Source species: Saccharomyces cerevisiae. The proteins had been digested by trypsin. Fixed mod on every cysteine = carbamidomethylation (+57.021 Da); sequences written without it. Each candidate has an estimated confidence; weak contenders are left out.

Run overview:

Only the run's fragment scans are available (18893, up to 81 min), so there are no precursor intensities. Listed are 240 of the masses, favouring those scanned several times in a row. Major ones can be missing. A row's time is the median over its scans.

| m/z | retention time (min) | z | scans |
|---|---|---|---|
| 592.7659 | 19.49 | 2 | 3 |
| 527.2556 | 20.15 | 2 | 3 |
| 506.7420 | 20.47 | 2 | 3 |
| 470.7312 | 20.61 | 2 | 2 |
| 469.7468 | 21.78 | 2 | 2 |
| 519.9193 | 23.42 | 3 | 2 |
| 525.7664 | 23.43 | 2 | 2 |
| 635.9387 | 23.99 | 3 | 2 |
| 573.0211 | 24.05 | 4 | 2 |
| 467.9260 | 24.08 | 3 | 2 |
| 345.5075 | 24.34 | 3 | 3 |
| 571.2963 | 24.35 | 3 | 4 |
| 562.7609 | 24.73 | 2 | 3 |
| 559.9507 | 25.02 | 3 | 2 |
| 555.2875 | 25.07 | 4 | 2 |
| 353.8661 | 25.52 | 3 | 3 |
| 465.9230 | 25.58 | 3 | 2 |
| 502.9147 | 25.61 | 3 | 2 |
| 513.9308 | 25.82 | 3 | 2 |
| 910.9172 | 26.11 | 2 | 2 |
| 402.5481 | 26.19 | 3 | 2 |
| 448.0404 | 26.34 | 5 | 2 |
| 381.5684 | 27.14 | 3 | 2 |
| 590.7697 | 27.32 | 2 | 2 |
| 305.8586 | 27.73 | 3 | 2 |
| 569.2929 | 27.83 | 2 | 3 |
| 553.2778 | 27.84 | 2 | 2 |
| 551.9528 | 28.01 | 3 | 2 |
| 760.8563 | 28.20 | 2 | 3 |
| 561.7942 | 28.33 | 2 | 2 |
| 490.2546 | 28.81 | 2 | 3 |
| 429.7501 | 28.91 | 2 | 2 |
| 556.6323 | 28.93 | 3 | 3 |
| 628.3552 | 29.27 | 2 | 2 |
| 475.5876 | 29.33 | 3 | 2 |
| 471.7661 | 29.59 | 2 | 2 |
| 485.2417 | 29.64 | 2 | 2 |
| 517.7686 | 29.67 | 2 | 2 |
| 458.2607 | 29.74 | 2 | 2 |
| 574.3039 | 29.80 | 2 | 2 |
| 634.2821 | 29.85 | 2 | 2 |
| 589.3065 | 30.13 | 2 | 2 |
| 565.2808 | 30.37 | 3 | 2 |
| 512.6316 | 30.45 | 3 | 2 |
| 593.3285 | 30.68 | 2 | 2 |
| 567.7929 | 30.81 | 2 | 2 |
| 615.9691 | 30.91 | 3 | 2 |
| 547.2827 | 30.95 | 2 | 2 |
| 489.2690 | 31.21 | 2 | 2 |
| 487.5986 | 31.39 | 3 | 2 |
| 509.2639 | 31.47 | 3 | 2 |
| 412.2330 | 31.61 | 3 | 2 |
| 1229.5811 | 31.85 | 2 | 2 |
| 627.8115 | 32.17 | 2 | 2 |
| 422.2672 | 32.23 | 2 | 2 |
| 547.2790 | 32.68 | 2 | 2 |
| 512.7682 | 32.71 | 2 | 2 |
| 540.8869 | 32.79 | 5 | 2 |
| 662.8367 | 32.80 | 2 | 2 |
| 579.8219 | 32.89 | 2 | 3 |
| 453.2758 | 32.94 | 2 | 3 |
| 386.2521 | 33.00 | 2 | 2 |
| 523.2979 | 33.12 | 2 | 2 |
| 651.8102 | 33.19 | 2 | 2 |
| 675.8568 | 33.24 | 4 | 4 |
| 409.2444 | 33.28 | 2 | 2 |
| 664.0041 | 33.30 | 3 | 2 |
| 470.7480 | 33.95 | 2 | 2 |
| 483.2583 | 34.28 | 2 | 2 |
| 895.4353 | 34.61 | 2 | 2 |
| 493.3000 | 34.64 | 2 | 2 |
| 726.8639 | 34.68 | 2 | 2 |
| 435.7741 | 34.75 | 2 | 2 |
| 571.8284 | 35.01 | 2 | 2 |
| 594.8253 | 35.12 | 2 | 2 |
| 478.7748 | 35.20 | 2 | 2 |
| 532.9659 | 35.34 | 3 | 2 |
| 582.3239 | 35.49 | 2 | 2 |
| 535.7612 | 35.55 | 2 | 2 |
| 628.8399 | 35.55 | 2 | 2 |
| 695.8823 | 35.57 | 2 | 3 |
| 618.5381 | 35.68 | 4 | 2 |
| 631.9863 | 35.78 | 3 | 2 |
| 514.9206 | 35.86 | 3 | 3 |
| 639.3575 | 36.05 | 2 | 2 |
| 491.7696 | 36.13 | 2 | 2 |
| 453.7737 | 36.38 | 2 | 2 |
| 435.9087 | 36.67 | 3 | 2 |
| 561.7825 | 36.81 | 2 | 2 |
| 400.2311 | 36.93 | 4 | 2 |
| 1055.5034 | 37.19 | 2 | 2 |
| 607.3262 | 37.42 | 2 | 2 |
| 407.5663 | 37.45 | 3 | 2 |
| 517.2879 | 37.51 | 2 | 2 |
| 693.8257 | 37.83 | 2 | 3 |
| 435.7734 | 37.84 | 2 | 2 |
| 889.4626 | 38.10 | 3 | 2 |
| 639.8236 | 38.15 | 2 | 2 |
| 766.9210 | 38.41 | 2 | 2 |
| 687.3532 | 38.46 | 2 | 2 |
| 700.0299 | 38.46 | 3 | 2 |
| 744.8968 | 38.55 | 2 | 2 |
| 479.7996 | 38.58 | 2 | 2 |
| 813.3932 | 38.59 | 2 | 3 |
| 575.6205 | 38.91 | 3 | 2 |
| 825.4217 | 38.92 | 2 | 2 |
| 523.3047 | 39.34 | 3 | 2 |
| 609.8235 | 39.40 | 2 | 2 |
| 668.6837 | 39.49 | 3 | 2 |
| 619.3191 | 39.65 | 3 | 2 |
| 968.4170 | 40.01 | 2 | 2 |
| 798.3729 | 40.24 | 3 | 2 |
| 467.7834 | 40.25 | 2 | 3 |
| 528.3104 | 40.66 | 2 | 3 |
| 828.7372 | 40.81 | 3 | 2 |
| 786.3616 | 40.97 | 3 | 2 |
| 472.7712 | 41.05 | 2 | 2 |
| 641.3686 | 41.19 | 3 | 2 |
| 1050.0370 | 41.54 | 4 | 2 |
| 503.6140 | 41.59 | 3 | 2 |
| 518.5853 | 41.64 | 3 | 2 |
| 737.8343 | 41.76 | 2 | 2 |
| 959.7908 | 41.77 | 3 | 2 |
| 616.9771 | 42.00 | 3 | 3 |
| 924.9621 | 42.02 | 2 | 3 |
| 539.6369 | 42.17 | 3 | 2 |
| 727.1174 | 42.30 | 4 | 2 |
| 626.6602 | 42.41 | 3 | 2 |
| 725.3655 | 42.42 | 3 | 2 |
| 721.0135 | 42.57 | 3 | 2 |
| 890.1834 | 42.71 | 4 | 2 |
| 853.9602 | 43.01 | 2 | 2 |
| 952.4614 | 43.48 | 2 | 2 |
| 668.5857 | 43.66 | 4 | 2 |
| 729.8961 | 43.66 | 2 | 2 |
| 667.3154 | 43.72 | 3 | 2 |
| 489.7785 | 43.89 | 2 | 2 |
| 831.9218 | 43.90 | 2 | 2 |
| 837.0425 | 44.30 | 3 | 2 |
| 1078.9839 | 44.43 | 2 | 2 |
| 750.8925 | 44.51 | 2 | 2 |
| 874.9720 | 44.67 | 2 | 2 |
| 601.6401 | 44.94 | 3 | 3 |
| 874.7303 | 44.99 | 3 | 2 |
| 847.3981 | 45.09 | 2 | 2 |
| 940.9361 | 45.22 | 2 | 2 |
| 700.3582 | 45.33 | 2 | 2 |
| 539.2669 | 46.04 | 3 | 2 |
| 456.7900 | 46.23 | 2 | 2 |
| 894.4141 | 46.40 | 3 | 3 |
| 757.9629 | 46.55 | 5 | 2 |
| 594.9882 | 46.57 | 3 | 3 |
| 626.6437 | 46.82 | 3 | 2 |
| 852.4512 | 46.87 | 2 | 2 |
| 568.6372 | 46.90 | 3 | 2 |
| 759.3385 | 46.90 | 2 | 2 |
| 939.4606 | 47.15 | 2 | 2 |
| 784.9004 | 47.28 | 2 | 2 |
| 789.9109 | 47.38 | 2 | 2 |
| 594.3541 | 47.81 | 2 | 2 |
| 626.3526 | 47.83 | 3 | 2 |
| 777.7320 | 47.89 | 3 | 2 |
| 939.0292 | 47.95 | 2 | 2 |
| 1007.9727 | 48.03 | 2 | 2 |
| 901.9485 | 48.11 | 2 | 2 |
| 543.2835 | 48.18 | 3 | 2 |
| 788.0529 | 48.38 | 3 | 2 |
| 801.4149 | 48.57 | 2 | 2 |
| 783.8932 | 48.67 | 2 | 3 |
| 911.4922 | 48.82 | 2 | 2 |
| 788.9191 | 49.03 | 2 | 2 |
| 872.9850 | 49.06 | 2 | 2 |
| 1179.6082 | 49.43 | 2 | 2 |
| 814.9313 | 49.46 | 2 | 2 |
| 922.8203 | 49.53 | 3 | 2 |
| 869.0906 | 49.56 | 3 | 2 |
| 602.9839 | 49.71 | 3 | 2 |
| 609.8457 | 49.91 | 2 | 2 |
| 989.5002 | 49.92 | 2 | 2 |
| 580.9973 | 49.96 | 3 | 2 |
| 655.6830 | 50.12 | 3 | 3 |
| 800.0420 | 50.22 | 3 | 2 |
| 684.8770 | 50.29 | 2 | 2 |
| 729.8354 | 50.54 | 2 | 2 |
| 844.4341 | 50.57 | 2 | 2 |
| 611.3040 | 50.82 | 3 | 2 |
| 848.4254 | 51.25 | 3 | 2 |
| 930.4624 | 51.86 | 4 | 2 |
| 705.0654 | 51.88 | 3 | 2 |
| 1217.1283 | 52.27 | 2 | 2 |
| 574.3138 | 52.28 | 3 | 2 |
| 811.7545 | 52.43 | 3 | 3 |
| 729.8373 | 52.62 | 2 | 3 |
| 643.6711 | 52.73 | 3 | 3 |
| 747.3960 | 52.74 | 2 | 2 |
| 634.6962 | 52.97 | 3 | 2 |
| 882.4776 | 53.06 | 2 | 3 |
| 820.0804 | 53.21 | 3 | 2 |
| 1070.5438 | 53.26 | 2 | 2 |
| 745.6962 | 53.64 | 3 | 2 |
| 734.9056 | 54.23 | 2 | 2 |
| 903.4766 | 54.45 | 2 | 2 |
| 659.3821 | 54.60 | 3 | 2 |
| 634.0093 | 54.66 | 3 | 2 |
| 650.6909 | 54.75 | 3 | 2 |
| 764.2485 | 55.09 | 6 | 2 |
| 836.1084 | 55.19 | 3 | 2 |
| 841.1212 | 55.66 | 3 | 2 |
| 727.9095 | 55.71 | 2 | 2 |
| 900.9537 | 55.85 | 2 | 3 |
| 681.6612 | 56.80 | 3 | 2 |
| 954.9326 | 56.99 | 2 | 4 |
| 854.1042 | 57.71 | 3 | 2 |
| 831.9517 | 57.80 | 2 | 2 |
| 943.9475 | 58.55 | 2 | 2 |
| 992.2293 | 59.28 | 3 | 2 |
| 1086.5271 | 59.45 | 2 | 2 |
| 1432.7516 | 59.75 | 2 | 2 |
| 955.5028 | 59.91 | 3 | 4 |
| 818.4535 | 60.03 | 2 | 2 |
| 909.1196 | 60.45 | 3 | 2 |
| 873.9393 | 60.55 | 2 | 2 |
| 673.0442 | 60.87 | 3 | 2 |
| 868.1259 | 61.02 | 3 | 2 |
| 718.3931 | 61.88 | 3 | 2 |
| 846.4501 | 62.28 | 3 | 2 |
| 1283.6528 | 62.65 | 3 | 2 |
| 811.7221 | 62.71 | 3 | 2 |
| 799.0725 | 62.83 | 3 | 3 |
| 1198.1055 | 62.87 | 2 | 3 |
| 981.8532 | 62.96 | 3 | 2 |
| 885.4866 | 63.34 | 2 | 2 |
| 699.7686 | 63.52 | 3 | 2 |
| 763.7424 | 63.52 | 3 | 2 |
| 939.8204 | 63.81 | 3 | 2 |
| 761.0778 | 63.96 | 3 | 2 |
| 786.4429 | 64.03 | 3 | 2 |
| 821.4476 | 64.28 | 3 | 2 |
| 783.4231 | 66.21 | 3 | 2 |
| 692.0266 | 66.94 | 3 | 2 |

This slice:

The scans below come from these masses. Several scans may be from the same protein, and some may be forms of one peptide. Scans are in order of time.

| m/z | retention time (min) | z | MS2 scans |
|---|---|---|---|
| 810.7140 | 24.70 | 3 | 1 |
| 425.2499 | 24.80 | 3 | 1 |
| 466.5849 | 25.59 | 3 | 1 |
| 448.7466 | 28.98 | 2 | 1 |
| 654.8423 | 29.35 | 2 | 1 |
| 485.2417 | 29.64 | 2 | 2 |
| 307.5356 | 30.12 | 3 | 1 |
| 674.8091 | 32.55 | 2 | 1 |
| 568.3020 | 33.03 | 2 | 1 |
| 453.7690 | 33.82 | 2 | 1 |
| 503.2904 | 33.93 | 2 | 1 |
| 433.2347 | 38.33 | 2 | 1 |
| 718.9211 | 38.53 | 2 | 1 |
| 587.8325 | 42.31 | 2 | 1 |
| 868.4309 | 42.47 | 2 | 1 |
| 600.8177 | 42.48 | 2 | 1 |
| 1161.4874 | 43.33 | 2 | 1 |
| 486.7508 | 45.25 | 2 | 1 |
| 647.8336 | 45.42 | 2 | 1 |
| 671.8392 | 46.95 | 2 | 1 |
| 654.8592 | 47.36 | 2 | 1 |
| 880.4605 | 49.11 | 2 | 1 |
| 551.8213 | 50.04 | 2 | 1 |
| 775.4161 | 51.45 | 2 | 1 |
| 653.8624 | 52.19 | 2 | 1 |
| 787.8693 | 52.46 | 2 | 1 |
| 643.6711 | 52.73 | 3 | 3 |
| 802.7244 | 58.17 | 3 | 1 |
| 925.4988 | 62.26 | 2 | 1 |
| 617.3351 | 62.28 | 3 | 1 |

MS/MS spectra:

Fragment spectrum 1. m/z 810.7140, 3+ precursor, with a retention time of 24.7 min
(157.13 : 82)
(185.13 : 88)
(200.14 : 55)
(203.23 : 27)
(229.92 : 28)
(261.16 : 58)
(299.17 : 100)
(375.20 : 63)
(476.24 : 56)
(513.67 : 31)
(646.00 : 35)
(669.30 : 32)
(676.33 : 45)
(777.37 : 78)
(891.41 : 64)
Interpretation: IANIEQNHLDNNYNTAETNNK (confidence 90%)
From: Nucleoporin ASM4 (ASM4, Q05166)
Labelled peaks: {"y2 +NK": 261.16, "y3 +N": 375.20, "y4 +T": 476.24, "y6 +AE": 676.33, "y7 +T": 777.37, "y8 +N": 891.41, "b2 +IA": 185.13, "b3 +N": 299.17, "a2": 157.13}

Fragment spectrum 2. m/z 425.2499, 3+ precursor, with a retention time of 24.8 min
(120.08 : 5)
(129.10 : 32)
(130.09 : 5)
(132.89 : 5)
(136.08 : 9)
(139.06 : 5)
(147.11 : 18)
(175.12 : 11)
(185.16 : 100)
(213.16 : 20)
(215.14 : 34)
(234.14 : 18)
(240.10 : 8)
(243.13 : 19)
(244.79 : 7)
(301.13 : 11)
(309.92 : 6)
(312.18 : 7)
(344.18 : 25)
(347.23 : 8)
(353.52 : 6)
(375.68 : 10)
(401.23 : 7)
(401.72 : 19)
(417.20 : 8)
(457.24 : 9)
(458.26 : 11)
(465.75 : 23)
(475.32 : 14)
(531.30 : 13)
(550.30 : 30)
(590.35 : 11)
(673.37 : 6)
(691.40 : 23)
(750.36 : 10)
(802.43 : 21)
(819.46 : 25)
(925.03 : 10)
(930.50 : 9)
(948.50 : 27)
Interpretation: LVLEQTDKLSK (confidence 99%)
From: Conserved oligomeric Golgi complex subunit 4 (COG4, Q06096)
Labelled peaks: {"y1 +K": 147.11, "y2 +S": 234.14, "y3 +L": 347.23, "y4 +K": 475.32, "y5 +D": 590.35, "y6 +T": 691.40, "y7 +Q": 819.46, "y8 +E": 948.50, "y9++ +L": 531.30, "b2 +LV": 213.16, "y1-H2O": 129.10, "y1-NH3": 130.09, "y7-NH3": 802.43, "y7-H2O++": 401.23, "y7-NH3++": 401.72, "y8-H2O": 930.50, "y8-H2O++": 465.75, "a2": 185.16, "internal LE-CO": 215.14, "internal LE": 243.13, "internal TDKL": 458.26}

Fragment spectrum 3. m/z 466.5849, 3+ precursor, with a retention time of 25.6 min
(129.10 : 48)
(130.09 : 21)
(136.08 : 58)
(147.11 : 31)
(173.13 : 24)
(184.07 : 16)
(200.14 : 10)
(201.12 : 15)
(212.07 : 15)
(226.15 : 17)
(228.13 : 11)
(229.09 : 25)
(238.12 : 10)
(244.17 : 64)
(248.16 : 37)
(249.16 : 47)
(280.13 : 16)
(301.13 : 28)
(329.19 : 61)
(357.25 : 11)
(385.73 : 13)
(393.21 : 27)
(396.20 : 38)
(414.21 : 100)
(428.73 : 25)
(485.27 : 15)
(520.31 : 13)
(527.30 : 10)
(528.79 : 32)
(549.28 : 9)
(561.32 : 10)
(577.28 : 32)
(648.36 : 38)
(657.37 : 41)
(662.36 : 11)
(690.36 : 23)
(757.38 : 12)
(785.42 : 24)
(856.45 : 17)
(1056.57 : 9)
Interpretation: NNISLAHSALETK (confidence 99%)
From: Conserved oligomeric Golgi complex subunit 4 (COG4, Q06096)
Labelled peaks: {"y1 +K": 147.11, "y2 +T": 248.16, "y5 +ALE": 561.32, "y6 +S": 648.36, "y7 +H": 785.42, "y7++": 393.21, "y8 +A": 856.45, "y8++": 428.73, "y9++ +L": 485.27, "y10 +S": 1056.57, "y10++": 528.79, "b2 +NN": 229.09, "y1-H2O": 129.10, "y1-NH3": 130.09, "b2-NH3": 212.07}

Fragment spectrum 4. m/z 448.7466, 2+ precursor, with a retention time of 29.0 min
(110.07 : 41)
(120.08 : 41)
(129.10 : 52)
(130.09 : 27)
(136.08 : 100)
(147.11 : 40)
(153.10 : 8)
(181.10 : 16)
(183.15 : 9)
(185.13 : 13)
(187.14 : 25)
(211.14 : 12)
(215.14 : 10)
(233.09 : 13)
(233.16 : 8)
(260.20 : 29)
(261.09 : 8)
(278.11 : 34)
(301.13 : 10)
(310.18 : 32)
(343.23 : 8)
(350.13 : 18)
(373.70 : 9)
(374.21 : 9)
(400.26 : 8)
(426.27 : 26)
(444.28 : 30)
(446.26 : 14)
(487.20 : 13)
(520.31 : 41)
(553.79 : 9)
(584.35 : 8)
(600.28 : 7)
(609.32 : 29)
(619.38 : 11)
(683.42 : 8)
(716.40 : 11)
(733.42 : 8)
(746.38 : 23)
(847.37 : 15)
Interpretation: YNVPIYK (confidence 99%)
From: Seventh homolog of septin 1 (SHS1, Q07657)
Labelled peaks: {"y1 +K": 147.11, "y2 +Y": 310.18, "y4 +PI": 520.31, "y5 +V": 619.38, "y6 +N": 733.42, "b2 +YN": 278.11, "y1-H2O": 129.10, "y1-NH3": 130.09, "y6-NH3": 716.40, "b2-NH3": 261.09, "internal PIY": 374.21, "immonium Y": 136.08}

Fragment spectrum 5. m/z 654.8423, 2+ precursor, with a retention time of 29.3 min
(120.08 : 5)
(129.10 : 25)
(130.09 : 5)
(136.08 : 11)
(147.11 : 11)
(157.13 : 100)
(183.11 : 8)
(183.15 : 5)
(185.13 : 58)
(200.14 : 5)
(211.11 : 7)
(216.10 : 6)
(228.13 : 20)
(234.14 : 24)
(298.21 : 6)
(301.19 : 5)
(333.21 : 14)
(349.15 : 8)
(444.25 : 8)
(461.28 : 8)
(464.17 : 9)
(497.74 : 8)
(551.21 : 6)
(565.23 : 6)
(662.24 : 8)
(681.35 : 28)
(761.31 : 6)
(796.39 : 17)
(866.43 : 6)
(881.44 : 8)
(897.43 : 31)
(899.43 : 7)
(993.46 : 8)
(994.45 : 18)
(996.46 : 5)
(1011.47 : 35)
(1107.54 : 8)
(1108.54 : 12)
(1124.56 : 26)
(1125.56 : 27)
Interpretation: AILNTDGYQVSK (confidence 99%)
From: Uncharacterized RNA-binding protein YGR250C (YGR250C, P53316)
Labelled peaks: {"y1 +K": 147.11, "y2 +S": 234.14, "y3 +V": 333.21, "y4 +Q": 461.28, "y6 +GY": 681.35, "y7 +D": 796.39, "y8 +T": 897.43, "y9 +N": 1011.47, "y10 +L": 1124.56, "b2 +AI": 185.13, "b3 +L": 298.21, "y1-H2O": 129.10, "y1-NH3": 130.09, "y9-H2O": 993.46, "y9-NH3": 994.45, "y10-NH3": 1107.54, "a2": 157.13, "internal LN-CO": 200.14, "internal NT": 216.10, "internal LN": 228.13, "internal GYQ": 349.15, "immonium Y": 136.08, "y10 isotope": 1125.56}

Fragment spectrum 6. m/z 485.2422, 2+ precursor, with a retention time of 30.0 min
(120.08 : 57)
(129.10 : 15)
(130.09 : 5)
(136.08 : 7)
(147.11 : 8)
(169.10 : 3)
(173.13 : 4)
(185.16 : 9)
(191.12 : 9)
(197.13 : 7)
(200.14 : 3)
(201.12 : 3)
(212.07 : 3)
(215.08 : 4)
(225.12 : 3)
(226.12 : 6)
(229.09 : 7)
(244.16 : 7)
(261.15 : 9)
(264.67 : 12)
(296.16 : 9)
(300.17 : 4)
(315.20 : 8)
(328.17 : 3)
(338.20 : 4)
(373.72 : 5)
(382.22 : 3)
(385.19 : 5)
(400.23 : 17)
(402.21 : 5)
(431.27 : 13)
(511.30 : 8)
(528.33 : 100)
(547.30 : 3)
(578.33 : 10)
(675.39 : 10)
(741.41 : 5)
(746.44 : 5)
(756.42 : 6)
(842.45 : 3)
Interpretation: NNYFGLNK (confidence 99%)
From: Exportin-T (LOS1, P33418)
Labelled peaks: {"y1 +K": 147.11, "y2 +N": 261.15, "y4 +GL": 431.27, "y5 +F": 578.33, "b2 +NN": 229.09, "y1-H2O": 129.10, "y1-NH3": 130.09, "b2-NH3": 212.07, "immonium F": 120.08, "immonium Y": 136.08}

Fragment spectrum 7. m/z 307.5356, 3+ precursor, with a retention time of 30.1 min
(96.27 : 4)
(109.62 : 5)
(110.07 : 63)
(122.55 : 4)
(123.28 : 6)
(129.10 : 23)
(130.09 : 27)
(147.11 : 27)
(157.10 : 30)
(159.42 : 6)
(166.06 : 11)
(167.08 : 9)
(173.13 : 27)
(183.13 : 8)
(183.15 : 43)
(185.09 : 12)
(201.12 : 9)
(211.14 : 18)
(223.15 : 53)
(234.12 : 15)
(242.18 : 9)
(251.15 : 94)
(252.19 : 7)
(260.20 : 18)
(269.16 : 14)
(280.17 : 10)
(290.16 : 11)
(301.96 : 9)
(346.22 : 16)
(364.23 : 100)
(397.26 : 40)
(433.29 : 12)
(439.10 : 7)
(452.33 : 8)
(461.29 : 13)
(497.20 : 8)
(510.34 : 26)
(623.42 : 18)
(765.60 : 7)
Interpretation: ISPLLHIK (confidence 99%)
From: Exportin-T (LOS1, P33418)
Labelled peaks: {"y1 +K": 147.11, "y2 +I": 260.20, "y3 +H": 397.26, "y4 +L": 510.34, "y5 +L": 623.42, "b2 +IS": 201.12, "y1-H2O": 129.10, "y1-NH3": 130.09, "y2-H2O": 242.18, "b3-H2O": 280.17, "a2": 173.13, "internal LLH": 364.23, "internal PLLH": 461.29, "immonium H": 110.07}

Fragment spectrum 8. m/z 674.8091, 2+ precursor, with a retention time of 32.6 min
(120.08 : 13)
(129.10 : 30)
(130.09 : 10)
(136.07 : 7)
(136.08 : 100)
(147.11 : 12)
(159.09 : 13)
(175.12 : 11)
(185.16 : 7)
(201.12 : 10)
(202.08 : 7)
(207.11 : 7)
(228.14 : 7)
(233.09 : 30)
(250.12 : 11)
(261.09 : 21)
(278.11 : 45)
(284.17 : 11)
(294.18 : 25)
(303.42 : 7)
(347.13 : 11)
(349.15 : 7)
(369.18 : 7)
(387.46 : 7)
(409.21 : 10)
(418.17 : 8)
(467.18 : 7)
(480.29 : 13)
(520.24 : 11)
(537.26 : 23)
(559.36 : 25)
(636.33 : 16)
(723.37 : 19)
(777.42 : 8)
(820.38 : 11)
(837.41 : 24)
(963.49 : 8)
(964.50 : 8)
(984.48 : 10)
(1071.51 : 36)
Interpretation: YNSFNSVQDFK (confidence 99%)
From: DNA primase small subunit (PRI1, P10363)
Labelled peaks: {"y1 +K": 147.11, "y2 +F": 294.18, "y3 +D": 409.21, "y4 +Q": 537.26, "y5 +V": 636.33, "y6 +S": 723.37, "y7 +N": 837.41, "y8 +F": 984.48, "y9 +S": 1071.51, "b2 +YN": 278.11, "y1-H2O": 129.10, "y1-NH3": 130.09, "y4-NH3": 520.24, "y7-NH3": 820.38, "b2-NH3": 261.09, "b3-H2O": 347.13, "a2": 250.12, "internal NS": 202.08, "immonium F": 120.08, "immonium Y": 136.08}

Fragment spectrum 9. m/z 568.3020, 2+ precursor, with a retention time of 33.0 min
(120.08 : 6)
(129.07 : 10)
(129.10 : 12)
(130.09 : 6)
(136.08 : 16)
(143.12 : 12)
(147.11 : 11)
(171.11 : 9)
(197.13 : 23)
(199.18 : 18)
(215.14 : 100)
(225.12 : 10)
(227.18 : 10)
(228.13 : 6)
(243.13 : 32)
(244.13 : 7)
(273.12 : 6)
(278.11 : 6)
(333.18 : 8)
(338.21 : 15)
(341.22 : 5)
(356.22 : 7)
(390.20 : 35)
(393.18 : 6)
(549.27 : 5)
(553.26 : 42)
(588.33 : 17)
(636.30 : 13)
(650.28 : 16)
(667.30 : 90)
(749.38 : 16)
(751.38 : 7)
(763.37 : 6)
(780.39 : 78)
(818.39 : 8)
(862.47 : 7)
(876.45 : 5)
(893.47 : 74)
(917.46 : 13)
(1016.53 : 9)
Interpretation: EILLNYGGEK (confidence 99%)
From: Probable S-adenosylmethionine-dependent methyltransferase CRG1 (CRG1, P38892)
Labelled peaks: {"y1 +K": 147.11, "y3 +GE": 333.18, "y4 +G": 390.20, "y5 +Y": 553.26, "y6 +N": 667.30, "y7 +L": 780.39, "y8 +L": 893.47, "b2 +EI": 243.13, "b3 +L": 356.22, "y1-H2O": 129.10, "y1-NH3": 130.09, "y6-NH3": 650.28, "y7-NH3": 763.37, "b2-H2O": 225.12, "b3-H2O": 338.21, "a2": 215.14, "internal IL-CO": 199.18, "internal IL": 227.18, "internal NY": 278.11, "internal LLN": 341.22, "immonium Y": 136.08}
Looks chimeric with: VAGFSGGLVVDDPESKK, charge 3, m/z 568.96; its peaks: b2 171.11, b3 228.13, y5 588.33, y7 818.39, y8 917.46, y9 1016.53

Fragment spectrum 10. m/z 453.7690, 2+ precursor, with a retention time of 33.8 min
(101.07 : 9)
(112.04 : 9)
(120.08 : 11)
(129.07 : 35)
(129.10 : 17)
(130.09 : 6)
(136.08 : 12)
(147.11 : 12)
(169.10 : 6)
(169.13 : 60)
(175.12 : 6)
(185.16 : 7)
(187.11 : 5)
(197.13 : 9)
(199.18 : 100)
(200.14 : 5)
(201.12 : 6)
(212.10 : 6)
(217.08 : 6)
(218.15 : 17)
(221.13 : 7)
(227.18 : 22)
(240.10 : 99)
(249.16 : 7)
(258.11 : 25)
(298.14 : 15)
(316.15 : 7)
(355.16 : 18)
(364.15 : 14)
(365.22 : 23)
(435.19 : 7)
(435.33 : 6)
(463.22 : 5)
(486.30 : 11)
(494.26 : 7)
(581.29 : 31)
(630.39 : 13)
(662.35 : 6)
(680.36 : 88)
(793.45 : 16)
Interpretation: LIVSEFAK (confidence 99%)
From: Conserved oligomeric Golgi complex subunit 4 (COG4, Q06096)
Labelled peaks: {"y1 +K": 147.11, "y2 +A": 218.15, "y3 +F": 365.22, "y4 +E": 494.26, "y5 +S": 581.29, "y6 +V": 680.36, "y7 +I": 793.45, "b2 +LI": 227.18, "y1-H2O": 129.10, "y1-NH3": 130.09, "y2-H2O": 200.14, "y2-NH3": 201.12, "y6-H2O": 662.35, "a2": 199.18, "internal VS-H2O": 169.10, "internal VS": 187.11, "internal SE": 217.08, "internal VSE-H2O": 298.14, "internal VSE": 316.15, "internal SEF": 364.15, "internal SEFA": 435.19, "internal VSEF": 463.22, "immonium F": 120.08}

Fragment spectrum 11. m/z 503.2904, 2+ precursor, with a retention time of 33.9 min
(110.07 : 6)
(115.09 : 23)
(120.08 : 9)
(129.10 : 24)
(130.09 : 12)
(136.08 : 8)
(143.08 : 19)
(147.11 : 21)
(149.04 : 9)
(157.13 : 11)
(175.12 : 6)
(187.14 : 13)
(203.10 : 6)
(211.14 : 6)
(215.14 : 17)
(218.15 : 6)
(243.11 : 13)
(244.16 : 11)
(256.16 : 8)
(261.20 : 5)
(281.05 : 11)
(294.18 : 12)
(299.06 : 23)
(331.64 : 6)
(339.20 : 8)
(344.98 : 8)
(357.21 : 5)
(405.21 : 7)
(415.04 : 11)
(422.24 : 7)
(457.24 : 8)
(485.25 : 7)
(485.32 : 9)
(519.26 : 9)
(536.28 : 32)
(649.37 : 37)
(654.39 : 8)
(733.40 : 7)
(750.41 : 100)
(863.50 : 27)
Interpretation: AAITLNQFK (confidence 99%)
From: Probable S-adenosylmethionine-dependent methyltransferase CRG1 (CRG1, P38892)
Labelled peaks: {"y1 +K": 147.11, "y2 +F": 294.18, "y3 +Q": 422.24, "y4 +N": 536.28, "y5 +L": 649.37, "y6 +T": 750.41, "y7 +I": 863.50, "b2 +AA": 143.08, "b3 +I": 256.16, "b4 +T": 357.21, "y1-H2O": 129.10, "y1-NH3": 130.09, "y3-NH3": 405.21, "y4-NH3": 519.26, "b4-H2O": 339.20, "a2": 115.09, "internal IT-CO": 187.14, "internal IT": 215.14, "internal NQ": 243.11, "internal TLNQ": 457.24, "immonium F": 120.08}

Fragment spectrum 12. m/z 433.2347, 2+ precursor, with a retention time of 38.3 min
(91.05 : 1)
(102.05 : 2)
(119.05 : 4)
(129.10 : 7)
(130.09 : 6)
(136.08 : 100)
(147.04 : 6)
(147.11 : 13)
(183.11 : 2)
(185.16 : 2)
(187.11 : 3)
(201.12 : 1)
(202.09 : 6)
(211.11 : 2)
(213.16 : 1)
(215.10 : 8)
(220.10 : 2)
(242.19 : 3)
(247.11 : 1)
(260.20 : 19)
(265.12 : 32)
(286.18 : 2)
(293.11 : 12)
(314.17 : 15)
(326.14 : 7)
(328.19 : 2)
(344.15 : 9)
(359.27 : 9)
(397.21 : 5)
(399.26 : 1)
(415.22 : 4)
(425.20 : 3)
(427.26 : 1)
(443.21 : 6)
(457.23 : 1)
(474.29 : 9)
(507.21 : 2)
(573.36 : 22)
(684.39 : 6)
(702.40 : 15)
Interpretation: EYVVVEK (confidence 15%); YEVVVEK (confidence 10%); something unlisted (confidence 75%)
These differ by one swap of neighbours.
From: Serine/threonine-protein kinase ATG1 (ATG1, P53104), if the peptide is right
Labelled peaks (top candidate): {"y1 +K": 147.11, "y4 +VVE": 474.29, "y5 +V": 573.36, "b2 +EY": 293.11, "y1-H2O": 129.10, "y1-NH3": 130.09, "a1": 102.05, "a2": 265.12, "internal VVE": 328.19, "internal VVVE": 427.26, "immonium Y": 136.08}

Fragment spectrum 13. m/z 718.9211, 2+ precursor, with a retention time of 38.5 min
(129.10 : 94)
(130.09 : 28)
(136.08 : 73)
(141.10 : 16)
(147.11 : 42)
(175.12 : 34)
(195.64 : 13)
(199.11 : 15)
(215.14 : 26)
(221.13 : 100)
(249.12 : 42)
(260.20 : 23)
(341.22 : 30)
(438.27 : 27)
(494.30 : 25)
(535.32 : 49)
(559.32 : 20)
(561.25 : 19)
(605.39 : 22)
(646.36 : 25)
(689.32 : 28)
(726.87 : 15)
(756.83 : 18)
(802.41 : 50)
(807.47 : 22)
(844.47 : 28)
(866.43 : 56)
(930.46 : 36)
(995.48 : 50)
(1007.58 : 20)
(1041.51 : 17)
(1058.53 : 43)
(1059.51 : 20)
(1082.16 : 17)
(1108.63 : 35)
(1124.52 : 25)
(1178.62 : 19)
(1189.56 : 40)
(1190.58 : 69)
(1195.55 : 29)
Interpretation: KTVTSLDVVYALK (confidence 99%)
From: Histone H4 (HHF1, P02309)
Labelled peaks: {"y1 +K": 147.11, "y2 +L": 260.20, "y4 +YA": 494.30, "y7 +DVV": 807.47, "y9 +SL": 1007.58, "y10 +T": 1108.63, "b8": 844.47, "y1-H2O": 129.10, "y1-NH3": 130.09, "y12-NH3++": 646.36, "immonium Y": 136.08}

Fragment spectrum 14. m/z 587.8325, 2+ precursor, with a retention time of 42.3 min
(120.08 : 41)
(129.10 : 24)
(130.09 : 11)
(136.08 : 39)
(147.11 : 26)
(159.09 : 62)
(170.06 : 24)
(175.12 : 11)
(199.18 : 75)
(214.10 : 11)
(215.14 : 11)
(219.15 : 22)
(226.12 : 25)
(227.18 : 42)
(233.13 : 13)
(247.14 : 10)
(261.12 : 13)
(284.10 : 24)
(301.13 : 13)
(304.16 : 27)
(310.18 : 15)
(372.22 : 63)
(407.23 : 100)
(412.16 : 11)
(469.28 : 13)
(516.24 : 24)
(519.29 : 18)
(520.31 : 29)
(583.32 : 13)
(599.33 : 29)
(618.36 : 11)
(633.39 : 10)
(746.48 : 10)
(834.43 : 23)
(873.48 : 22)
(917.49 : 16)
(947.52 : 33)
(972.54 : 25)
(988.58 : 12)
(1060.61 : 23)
Interpretation: WNQLIIPYK (confidence 99%)
From: Conserved oligomeric Golgi complex subunit 4 (COG4, Q06096)
Labelled peaks: {"y1 +K": 147.11, "y2 +Y": 310.18, "y3 +P": 407.23, "y4 +I": 520.31, "y5 +I": 633.39, "y6 +L": 746.48, "y8 +NQ": 988.58, "b2 +WN": 301.13, "y1-H2O": 129.10, "y1-NH3": 130.09, "b2-NH3": 284.10, "b3-NH3": 412.16, "internal NQLI": 469.28, "immonium Y": 136.08, "immonium W": 159.09}

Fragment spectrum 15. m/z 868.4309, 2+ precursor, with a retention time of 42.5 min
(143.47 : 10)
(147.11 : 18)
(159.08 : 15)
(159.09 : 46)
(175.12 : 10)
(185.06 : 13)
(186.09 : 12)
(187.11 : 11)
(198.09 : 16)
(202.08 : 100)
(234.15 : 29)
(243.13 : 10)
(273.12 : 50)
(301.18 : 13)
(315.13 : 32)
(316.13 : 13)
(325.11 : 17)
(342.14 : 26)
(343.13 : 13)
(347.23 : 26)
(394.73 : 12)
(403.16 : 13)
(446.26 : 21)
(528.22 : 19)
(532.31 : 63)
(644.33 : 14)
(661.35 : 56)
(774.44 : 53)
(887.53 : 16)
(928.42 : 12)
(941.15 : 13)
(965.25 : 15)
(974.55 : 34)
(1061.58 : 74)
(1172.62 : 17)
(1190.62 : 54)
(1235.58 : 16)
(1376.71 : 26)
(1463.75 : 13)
Interpretation: SNASWESSIIEGQLSK (confidence 99%)
From: Conserved oligomeric Golgi complex subunit 4 (COG4, Q06096)
Labelled peaks: {"y1 +K": 147.11, "y2 +S": 234.15, "y3 +L": 347.23, "y5 +GQ": 532.31, "y6 +E": 661.35, "y7 +I": 774.44, "y8 +I": 887.53, "y9 +S": 974.55, "y10 +S": 1061.58, "y11 +E": 1190.62, "y12 +W": 1376.71, "y13 +S": 1463.75, "b2 +SN": 202.08, "b3 +A": 273.12, "y6-NH3": 644.33, "y11-H2O": 1172.62, "b2-NH3": 185.06, "b4-H2O": 342.14, "b4-NH3": 343.13, "b5-H2O": 528.22, "internal AS": 159.08, "internal NA": 186.09, "internal IE": 243.13, "internal EGQ": 315.13, "internal WE": 316.13, "internal SWE": 403.16, "immonium W": 159.09}

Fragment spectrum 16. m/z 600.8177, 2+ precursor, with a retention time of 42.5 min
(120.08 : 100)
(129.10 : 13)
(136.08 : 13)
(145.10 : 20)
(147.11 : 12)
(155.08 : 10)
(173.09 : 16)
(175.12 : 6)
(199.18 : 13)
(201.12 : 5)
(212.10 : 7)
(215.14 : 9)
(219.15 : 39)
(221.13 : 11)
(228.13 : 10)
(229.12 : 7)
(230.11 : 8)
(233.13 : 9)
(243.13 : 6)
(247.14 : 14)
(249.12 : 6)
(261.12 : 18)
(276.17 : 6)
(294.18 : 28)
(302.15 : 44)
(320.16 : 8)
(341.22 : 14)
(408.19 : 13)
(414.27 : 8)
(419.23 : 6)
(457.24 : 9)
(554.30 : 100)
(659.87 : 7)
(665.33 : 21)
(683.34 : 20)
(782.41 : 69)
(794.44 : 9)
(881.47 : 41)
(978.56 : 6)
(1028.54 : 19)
Interpretation: ATFVVEPYFK (confidence 99%)
From: Probable S-adenosylmethionine-dependent methyltransferase CRG1 (CRG1, P38892)
Labelled peaks: {"y1 +K": 147.11, "y2 +F": 294.18, "y3 +Y": 457.24, "y4 +P": 554.30, "y5 +E": 683.34, "y6 +V": 782.41, "y7 +V": 881.47, "y8 +F": 1028.54, "b2 +AT": 173.09, "b3 +F": 320.16, "b4 +V": 419.23, "y1-H2O": 129.10, "y2-H2O": 276.17, "y5-H2O": 665.33, "b2-H2O": 155.08, "b3-H2O": 302.15, "a2": 145.10, "internal VE-CO": 201.12, "internal FV-CO": 219.15, "internal TF-CO": 221.13, "internal VE": 229.12, "internal PY-CO": 233.13, "internal FV": 247.14, "internal TF": 249.12, "internal PY": 261.12, "internal PYF": 408.19, "immonium F": 120.08, "immonium Y": 136.08}

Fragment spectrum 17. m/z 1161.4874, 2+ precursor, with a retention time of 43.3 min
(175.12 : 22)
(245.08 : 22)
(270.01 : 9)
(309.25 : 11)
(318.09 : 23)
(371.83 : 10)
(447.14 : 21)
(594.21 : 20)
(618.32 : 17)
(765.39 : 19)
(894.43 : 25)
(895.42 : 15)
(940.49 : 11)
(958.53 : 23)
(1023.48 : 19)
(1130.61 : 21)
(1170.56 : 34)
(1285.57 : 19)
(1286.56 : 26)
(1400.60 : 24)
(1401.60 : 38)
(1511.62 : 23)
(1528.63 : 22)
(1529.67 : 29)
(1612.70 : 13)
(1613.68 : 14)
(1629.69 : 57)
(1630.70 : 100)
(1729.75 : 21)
Interpretation: FSDDEVTQDDFEEFNETVR (confidence 99%)
From: Exportin-T (LOS1, P33418)
Labelled peaks: {"y1 +R": 175.12, "y5": 618.32, "y6 +F": 765.39, "y7 +E": 894.43, "y8 +E": 1023.48, "y9 +F": 1170.56, "y10 +D": 1285.57, "y11 +D": 1400.60, "y12 +Q": 1528.63, "y13 +T": 1629.69, "b5": 594.21, "y12-NH3": 1511.62, "y13-NH3": 1612.70, "internal DE": 245.08, "internal SDD": 318.09, "internal SDDE": 447.14, "y11 isotope": 1401.60, "y13 isotope": 1630.70}

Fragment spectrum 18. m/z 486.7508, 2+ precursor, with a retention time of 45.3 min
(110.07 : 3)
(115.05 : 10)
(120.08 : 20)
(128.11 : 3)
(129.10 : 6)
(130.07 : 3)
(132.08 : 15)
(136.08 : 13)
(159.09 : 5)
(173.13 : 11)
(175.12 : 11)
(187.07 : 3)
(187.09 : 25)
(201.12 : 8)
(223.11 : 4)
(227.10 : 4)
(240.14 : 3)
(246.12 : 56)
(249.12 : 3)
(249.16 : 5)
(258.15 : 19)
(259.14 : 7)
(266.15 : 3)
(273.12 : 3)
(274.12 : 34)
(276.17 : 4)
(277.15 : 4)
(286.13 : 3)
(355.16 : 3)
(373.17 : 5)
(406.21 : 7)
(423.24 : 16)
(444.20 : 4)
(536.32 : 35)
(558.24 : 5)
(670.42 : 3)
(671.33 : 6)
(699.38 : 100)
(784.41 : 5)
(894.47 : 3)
Interpretation: SWYLFTR (confidence 99%)
From: Exportin-T (LOS1, P33418)
Labelled peaks: {"y1 +R": 175.12, "y2 +T": 276.17, "y3 +F": 423.24, "y4 +L": 536.32, "y5 +Y": 699.38, "b2 +SW": 274.12, "y2-NH3": 259.14, "y3-NH3": 406.21, "a2": 246.12, "internal FT": 249.12, "internal YL-CO": 249.16, "internal YL": 277.15, "immonium F": 120.08, "immonium Y": 136.08, "immonium W": 159.09}
Looks chimeric with: VTSLFQLLNHCK, charge 3, m/z 487.26; its peaks: b2 201.12, y3 444.20, y4 558.24, y5 671.33, y6 784.41

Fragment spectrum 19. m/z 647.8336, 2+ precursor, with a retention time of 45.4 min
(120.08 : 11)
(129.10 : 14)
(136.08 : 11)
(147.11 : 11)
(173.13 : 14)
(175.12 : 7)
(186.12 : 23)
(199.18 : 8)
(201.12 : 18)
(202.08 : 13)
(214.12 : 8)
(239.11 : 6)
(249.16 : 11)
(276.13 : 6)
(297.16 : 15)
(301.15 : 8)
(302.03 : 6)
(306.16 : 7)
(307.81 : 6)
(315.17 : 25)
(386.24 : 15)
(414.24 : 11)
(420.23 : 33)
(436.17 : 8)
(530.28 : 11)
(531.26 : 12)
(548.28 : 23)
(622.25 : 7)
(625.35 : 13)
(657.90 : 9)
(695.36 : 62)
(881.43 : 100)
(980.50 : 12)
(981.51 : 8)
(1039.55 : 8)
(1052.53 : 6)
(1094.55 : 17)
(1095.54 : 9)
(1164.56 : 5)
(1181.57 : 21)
Interpretation: LSNVWFQCLK (confidence 99%)
From: Exportin-T (LOS1, P33418)
Labelled peaks: {"y1 +K": 147.11, "y3 +CL": 420.23, "y4 +Q": 548.28, "y5 +F": 695.36, "y6 +W": 881.43, "y7 +V": 980.50, "y8 +N": 1094.55, "y9 +S": 1181.57, "b2 +LS": 201.12, "b3 +N": 315.17, "b4 +V": 414.24, "y1-H2O": 129.10, "y4-H2O": 530.28, "y4-NH3": 531.26, "b3-H2O": 297.16, "a2": 173.13, "a4": 386.24, "internal NV-CO": 186.12, "internal SN": 202.08, "internal NV": 214.12, "internal FQ": 276.13, "internal SNV": 301.15, "internal FQC": 436.17, "immonium F": 120.08}

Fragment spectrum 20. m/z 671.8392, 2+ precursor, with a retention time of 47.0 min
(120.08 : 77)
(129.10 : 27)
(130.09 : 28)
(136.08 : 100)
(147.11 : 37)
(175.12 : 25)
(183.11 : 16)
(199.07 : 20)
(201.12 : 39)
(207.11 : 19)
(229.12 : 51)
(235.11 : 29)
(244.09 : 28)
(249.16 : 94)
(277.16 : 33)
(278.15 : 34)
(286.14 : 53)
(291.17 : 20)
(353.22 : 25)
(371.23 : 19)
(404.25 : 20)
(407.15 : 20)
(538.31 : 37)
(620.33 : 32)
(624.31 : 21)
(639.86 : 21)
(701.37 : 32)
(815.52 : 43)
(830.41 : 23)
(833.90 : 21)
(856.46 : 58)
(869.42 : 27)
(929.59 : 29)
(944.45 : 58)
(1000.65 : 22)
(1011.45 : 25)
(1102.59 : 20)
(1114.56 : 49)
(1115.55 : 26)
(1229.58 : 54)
Interpretation: IDGLNEYFIMK (confidence 99%)
From: Exportin-T (LOS1, P33418)
Labelled peaks: {"y1 +K": 147.11, "y2 +M": 278.15, "y4 +FI": 538.31, "y5 +Y": 701.37, "y6 +E": 830.41, "y7 +N": 944.45, "y9 +GL": 1114.56, "y10 +D": 1229.58, "b2 +ID": 229.12, "b3 +G": 286.14, "y1-H2O": 129.10, "y1-NH3": 130.09, "a2": 201.12, "internal NE": 244.09, "immonium F": 120.08, "immonium Y": 136.08}

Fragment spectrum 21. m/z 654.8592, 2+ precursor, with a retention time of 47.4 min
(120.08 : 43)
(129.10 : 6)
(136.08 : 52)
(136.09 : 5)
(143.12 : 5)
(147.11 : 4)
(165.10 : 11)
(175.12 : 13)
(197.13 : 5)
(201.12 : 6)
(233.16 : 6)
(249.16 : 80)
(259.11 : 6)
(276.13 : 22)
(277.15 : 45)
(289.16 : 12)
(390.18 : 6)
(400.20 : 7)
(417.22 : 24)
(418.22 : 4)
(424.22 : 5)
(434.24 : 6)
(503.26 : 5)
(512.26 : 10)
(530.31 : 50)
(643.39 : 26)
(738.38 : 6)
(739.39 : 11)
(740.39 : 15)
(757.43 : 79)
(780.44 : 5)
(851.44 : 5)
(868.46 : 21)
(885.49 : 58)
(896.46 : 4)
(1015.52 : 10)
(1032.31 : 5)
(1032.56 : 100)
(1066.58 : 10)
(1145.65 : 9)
Interpretation: YLFQNILQNR (confidence 99%)
From: Conserved oligomeric Golgi complex subunit 4 (COG4, Q06096)
Labelled peaks: {"y1 +R": 175.12, "y2 +N": 289.16, "y3 +Q": 417.22, "y4 +L": 530.31, "y5 +I": 643.39, "y6 +N": 757.43, "y7 +Q": 885.49, "y8 +F": 1032.56, "y9 +L": 1145.65, "b2 +YL": 277.15, "b3 +F": 424.22, "y3-NH3": 400.20, "y7-NH3": 868.46, "y8-NH3": 1015.52, "a2": 249.16, "internal FQ": 276.13, "internal FQN": 390.18, "internal LFQN": 503.26, "immonium F": 120.08, "immonium Y": 136.08}

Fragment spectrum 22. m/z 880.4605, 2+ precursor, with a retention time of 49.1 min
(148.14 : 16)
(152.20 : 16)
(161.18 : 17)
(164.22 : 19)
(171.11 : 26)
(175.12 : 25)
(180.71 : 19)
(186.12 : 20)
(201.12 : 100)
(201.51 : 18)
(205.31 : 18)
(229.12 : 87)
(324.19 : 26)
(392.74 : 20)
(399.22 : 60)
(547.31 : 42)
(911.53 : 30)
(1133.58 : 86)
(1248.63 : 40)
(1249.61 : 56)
Interpretation: EVIGIDPSSAMLSIAEK (confidence 90%)
From: Probable S-adenosylmethionine-dependent methyltransferase CRG1 (CRG1, P38892)
Labelled peaks: {"y5": 547.31, "y11": 1133.58, "y12 +D": 1248.63, "b2 +EV": 229.12, "b4 +IG": 399.22, "b3-H2O": 324.19, "a2": 201.12, "internal IG": 171.11}

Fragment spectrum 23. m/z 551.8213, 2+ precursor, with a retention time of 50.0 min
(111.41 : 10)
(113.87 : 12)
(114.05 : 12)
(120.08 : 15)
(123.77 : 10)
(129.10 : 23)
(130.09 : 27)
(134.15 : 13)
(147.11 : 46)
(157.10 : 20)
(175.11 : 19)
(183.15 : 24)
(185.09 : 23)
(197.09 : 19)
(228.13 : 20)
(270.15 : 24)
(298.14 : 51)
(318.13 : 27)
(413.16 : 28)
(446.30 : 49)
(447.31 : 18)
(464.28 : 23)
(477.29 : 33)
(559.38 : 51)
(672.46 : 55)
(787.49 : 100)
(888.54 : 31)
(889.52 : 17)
Interpretation: [+42.0106]-ATTDIISLVK (confidence 99%)
From: tRNA-splicing endonuclease subunit SEN15 (SEN15, Q04675)
Labelled peaks: {"y1 +K": 147.11, "y4 +SLV": 446.30, "y5 +I": 559.38, "y6 +I": 672.46, "y7 +D": 787.49, "y8 +T": 888.54, "b1 +[+42.0106]-A": 114.05, "y1-H2O": 129.10, "y1-NH3": 130.09, "b2-H2O": 197.09, "b3-H2O": 298.14, "b4-H2O": 413.16, "internal TTD": 318.13}

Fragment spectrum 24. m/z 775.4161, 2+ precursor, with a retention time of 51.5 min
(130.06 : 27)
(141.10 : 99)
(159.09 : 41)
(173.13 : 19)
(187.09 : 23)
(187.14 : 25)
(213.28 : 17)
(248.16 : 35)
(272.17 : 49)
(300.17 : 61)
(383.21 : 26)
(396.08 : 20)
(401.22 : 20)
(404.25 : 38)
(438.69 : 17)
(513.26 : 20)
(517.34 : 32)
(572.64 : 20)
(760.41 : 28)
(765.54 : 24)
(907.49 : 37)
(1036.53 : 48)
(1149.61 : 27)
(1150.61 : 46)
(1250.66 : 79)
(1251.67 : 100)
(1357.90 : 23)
Interpretation: IWTLEFNELGVTK (confidence 99%)
From: Conserved oligomeric Golgi complex subunit 4 (COG4, Q06096)
Labelled peaks: {"y2 +TK": 248.16, "y4 +GV": 404.25, "y5 +L": 517.34, "y7 +NE": 760.41, "y8 +F": 907.49, "y9 +E": 1036.53, "y10 +L": 1149.61, "y11 +T": 1250.66, "b2 +IW": 300.17, "b3 +T": 401.22, "b3-H2O": 383.21, "a2": 272.17, "immonium W": 159.09, "y11 isotope": 1251.67}

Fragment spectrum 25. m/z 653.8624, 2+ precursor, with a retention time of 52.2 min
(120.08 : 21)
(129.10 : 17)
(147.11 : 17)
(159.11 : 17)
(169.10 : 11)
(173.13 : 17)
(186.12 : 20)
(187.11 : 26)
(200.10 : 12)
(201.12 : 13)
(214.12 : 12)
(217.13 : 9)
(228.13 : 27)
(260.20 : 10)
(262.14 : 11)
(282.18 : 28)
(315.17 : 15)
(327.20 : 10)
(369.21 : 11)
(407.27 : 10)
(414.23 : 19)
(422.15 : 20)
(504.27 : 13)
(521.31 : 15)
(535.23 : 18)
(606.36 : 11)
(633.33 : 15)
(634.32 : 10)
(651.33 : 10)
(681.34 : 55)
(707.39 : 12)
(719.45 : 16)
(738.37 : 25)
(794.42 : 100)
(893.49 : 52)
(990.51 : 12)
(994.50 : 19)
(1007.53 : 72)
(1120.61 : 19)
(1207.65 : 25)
Interpretation: VSLNVLCNFIK (confidence 99%)
From: Exportin-T (LOS1, P33418)
Labelled peaks: {"y1 +K": 147.11, "y2 +I": 260.20, "y3 +F": 407.27, "y4 +N": 521.31, "y5 +C": 681.34, "y6 +L": 794.42, "y7 +V": 893.49, "y8 +N": 1007.53, "y8++": 504.27, "y9 +L": 1120.61, "y10 +S": 1207.65, "b2 +VS": 187.11, "b4 +LN": 414.23, "y1-H2O": 129.10, "y8-NH3": 990.51, "b2-H2O": 169.10, "b3-H2O": 282.18, "a2": 159.11, "internal SL-CO": 173.13, "internal NV-CO": 186.12, "internal SL": 201.12, "internal NV": 214.12, "internal LN": 228.13, "internal SLN": 315.17, "internal LNV": 327.20, "internal CNF": 422.15, "internal LCNF": 535.23, "immonium F": 120.08}

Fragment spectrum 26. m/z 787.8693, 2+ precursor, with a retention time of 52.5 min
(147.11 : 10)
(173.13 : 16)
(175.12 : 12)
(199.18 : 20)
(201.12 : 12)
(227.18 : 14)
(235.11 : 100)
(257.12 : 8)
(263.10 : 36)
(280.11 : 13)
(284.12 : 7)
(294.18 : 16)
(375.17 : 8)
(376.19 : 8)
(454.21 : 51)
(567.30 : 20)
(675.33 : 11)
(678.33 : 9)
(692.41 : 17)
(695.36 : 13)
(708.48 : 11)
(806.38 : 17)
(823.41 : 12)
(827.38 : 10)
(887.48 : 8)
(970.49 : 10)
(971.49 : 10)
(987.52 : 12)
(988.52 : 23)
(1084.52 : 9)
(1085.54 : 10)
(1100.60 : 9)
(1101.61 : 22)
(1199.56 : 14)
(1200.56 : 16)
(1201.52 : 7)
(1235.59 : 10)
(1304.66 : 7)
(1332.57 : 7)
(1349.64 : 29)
Interpretation: DFLDNFQQICFK (confidence 99%)
From: Exportin-T (LOS1, P33418)
Labelled peaks: {"y1 +K": 147.11, "y2 +F": 294.18, "y3 +C": 454.21, "y4 +I": 567.30, "y5 +Q": 695.36, "y6 +Q": 823.41, "y7 +F": 970.49, "y8 +N": 1084.52, "y9 +D": 1199.56, "b2 +DF": 263.10, "b3 +L": 376.19, "y5-NH3": 678.33, "y6-NH3": 806.38, "a2": 235.11, "internal QQ": 257.12, "y7 isotope": 971.49, "y9 isotope": 1200.56}

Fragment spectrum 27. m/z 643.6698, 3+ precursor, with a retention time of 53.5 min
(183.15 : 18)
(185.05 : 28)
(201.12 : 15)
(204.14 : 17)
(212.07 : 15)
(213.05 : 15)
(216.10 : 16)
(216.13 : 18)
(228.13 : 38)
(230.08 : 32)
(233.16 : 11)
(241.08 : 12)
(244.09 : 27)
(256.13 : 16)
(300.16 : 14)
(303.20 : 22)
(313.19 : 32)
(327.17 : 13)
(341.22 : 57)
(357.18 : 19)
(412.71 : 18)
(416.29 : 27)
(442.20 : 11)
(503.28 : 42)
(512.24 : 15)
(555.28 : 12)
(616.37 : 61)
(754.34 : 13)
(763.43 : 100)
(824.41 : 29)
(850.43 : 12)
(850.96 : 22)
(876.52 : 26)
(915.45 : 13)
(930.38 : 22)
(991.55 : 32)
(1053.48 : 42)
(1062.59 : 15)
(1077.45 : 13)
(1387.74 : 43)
Interpretation: DNPSKPDIADIFINELK (confidence 99%)
From: Probable S-adenosylmethionine-dependent methyltransferase CRG1 (CRG1, P38892)
Labelled peaks: {"y4": 503.28, "y5 +I": 616.37, "y6 +F": 763.43, "y7 +I": 876.52, "y8 +D": 991.55, "y9 +A": 1062.59, "y12 +PDI": 1387.74, "b2 +DN": 230.08, "b7": 754.34, "b10 +IAD": 1053.48, "b2-H2O": 212.07, "b2-NH3": 213.05, "internal NE-CO": 216.10, "internal SK": 216.13, "internal IN": 228.13, "internal NE": 244.09, "internal DIA": 300.16, "internal PSK": 313.19, "internal INE": 357.18, "internal PDIAD": 512.24}

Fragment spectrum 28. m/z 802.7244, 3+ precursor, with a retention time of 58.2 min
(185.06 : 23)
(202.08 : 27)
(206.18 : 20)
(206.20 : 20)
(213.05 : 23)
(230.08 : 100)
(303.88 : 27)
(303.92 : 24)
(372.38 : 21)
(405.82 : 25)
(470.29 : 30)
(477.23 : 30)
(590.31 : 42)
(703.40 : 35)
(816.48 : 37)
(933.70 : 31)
Interpretation: DNFPFDNDAAQLQNLIINSEK (confidence 90%)
From: Conserved oligomeric Golgi complex subunit 4 (COG4, Q06096)
Labelled peaks: {"y4": 477.23, "y5 +I": 590.31, "y6 +I": 703.40, "y7 +L": 816.48, "b2 +DN": 230.08, "b2-NH3": 213.05, "a2": 202.08}

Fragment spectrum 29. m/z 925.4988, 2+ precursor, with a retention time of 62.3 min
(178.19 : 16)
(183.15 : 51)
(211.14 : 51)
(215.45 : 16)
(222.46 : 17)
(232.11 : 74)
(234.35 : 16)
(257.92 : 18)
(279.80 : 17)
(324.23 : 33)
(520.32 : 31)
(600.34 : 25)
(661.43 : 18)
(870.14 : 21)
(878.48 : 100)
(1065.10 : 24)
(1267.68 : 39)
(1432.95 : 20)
Interpretation: CVPIIFEIPFNPIYK (confidence 60%); something unlisted (confidence 40%)
From: Exportin-T (LOS1, P33418), if the peptide is right
Labelled peaks: {"y4": 520.32, "y7 +PFN": 878.48, "y10 +FEI": 1267.68, "a2": 232.11, "internal PI-CO": 183.15, "internal PI": 211.14, "internal PII": 324.23, "internal PIIFE": 600.34}

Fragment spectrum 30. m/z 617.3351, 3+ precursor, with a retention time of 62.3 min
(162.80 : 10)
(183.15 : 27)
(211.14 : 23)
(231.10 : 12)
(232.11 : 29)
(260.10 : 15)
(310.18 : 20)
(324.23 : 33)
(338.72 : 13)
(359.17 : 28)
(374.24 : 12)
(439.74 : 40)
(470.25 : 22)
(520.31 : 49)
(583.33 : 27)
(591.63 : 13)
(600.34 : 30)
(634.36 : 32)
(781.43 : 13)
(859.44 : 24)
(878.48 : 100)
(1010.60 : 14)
Interpretation: CVPIIFEIPFNPIYK (confidence 99%)
From: Exportin-T (LOS1, P33418)
Labelled peaks: {"y2 +YK": 310.18, "y4 +PI": 520.31, "y5 +N": 634.36, "y6 +F": 781.43, "y7 +P": 878.48, "y7++": 439.74, "b2 +CV": 260.10, "b4 +PI": 470.25, "b5 +I": 583.33, "b7 +FE": 859.44, "a2": 232.11, "internal PI-CO": 183.15, "internal PI": 211.14, "internal PII": 324.23, "internal PFN": 359.17, "internal PIIFE": 600.34}

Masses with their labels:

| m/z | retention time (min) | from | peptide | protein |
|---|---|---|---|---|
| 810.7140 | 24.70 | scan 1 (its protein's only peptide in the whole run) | IANIEQNHLDNNYNTAETNNK | ASM4 (rests on one peptide) |
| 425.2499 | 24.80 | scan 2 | LVLEQTDKLSK | COG4 |
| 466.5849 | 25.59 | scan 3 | NNISLAHSALETK | COG4 |
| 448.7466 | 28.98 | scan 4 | YNVPIYK | SHS1 |
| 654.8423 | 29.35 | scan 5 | AILNTDGYQVSK | YGR250C |
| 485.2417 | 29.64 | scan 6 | NNYFGLNK | LOS1 |
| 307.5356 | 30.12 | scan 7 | ISPLLHIK | LOS1 |
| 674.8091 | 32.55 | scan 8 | YNSFNSVQDFK | PRI1 |
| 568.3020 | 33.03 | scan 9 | EILLNYGGEK | CRG1 |
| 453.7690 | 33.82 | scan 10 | LIVSEFAK | COG4 |
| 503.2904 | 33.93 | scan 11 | AAITLNQFK | CRG1 |
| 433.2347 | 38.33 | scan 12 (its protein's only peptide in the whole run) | EYVVVEK (only a guess) | ATG1, if the peptide is right (rests on one peptide) |
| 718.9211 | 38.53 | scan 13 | KTVTSLDVVYALK | HHF1 |
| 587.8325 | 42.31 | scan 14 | WNQLIIPYK | COG4 |
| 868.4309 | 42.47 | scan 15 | SNASWESSIIEGQLSK | COG4 |
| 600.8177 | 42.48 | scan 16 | ATFVVEPYFK | CRG1 |
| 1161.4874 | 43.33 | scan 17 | FSDDEVTQDDFEEFNETVR | LOS1 |
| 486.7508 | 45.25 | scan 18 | SWYLFTR | LOS1 |
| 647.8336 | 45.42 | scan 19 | LSNVWFQCLK | LOS1 |
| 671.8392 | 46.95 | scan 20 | IDGLNEYFIMK | LOS1 |
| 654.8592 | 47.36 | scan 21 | YLFQNILQNR | COG4 |
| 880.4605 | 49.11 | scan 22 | EVIGIDPSSAMLSIAEK | CRG1 |
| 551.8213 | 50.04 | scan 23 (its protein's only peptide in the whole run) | [+42.0106]-ATTDIISLVK | SEN15 (rests on one peptide) |
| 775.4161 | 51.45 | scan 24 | IWTLEFNELGVTK | COG4 |
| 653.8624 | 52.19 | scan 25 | VSLNVLCNFIK | LOS1 |
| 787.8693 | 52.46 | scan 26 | DFLDNFQQICFK | LOS1 |
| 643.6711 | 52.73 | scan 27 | DNPSKPDIADIFINELK | CRG1 |
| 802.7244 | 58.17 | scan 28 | DNFPFDNDAAQLQNLIINSEK | COG4 |
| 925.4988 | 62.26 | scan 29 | CVPIIFEIPFNPIYK (uncertain) | LOS1, if the peptide is right |
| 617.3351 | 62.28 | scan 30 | CVPIIFEIPFNPIYK | LOS1 |

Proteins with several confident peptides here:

- Scans 2, 3, 10, 14, 15, 21, 24 and 28: 8 peptides of Conserved oligomeric Golgi complex subunit 4 (COG4, Q06096). These scans cover residues 6-21, 135-147, 167-174, 635-666, 671-680, 738-746 and 773-785 of its 861 residues.
- Scans 6, 7, 17, 18, 19, 20, 25, 26 and 30: 9 peptides of Exportin-T (LOS1, P33418). These scans cover residues 205-214, 415-426, 430-448, 505-512, 602-608, 635-642, 958-968 and 989-1014 of its 1100 residues. Scan 29 may belong here too.
- Scans 9, 11, 16, 22 and 27: 5 peptides of Probable S-adenosylmethionine-dependent methyltransferase CRG1 (CRG1, P38892). These scans cover residues 52-78, 178-187, 225-233 and 248-264 of its 291 residues.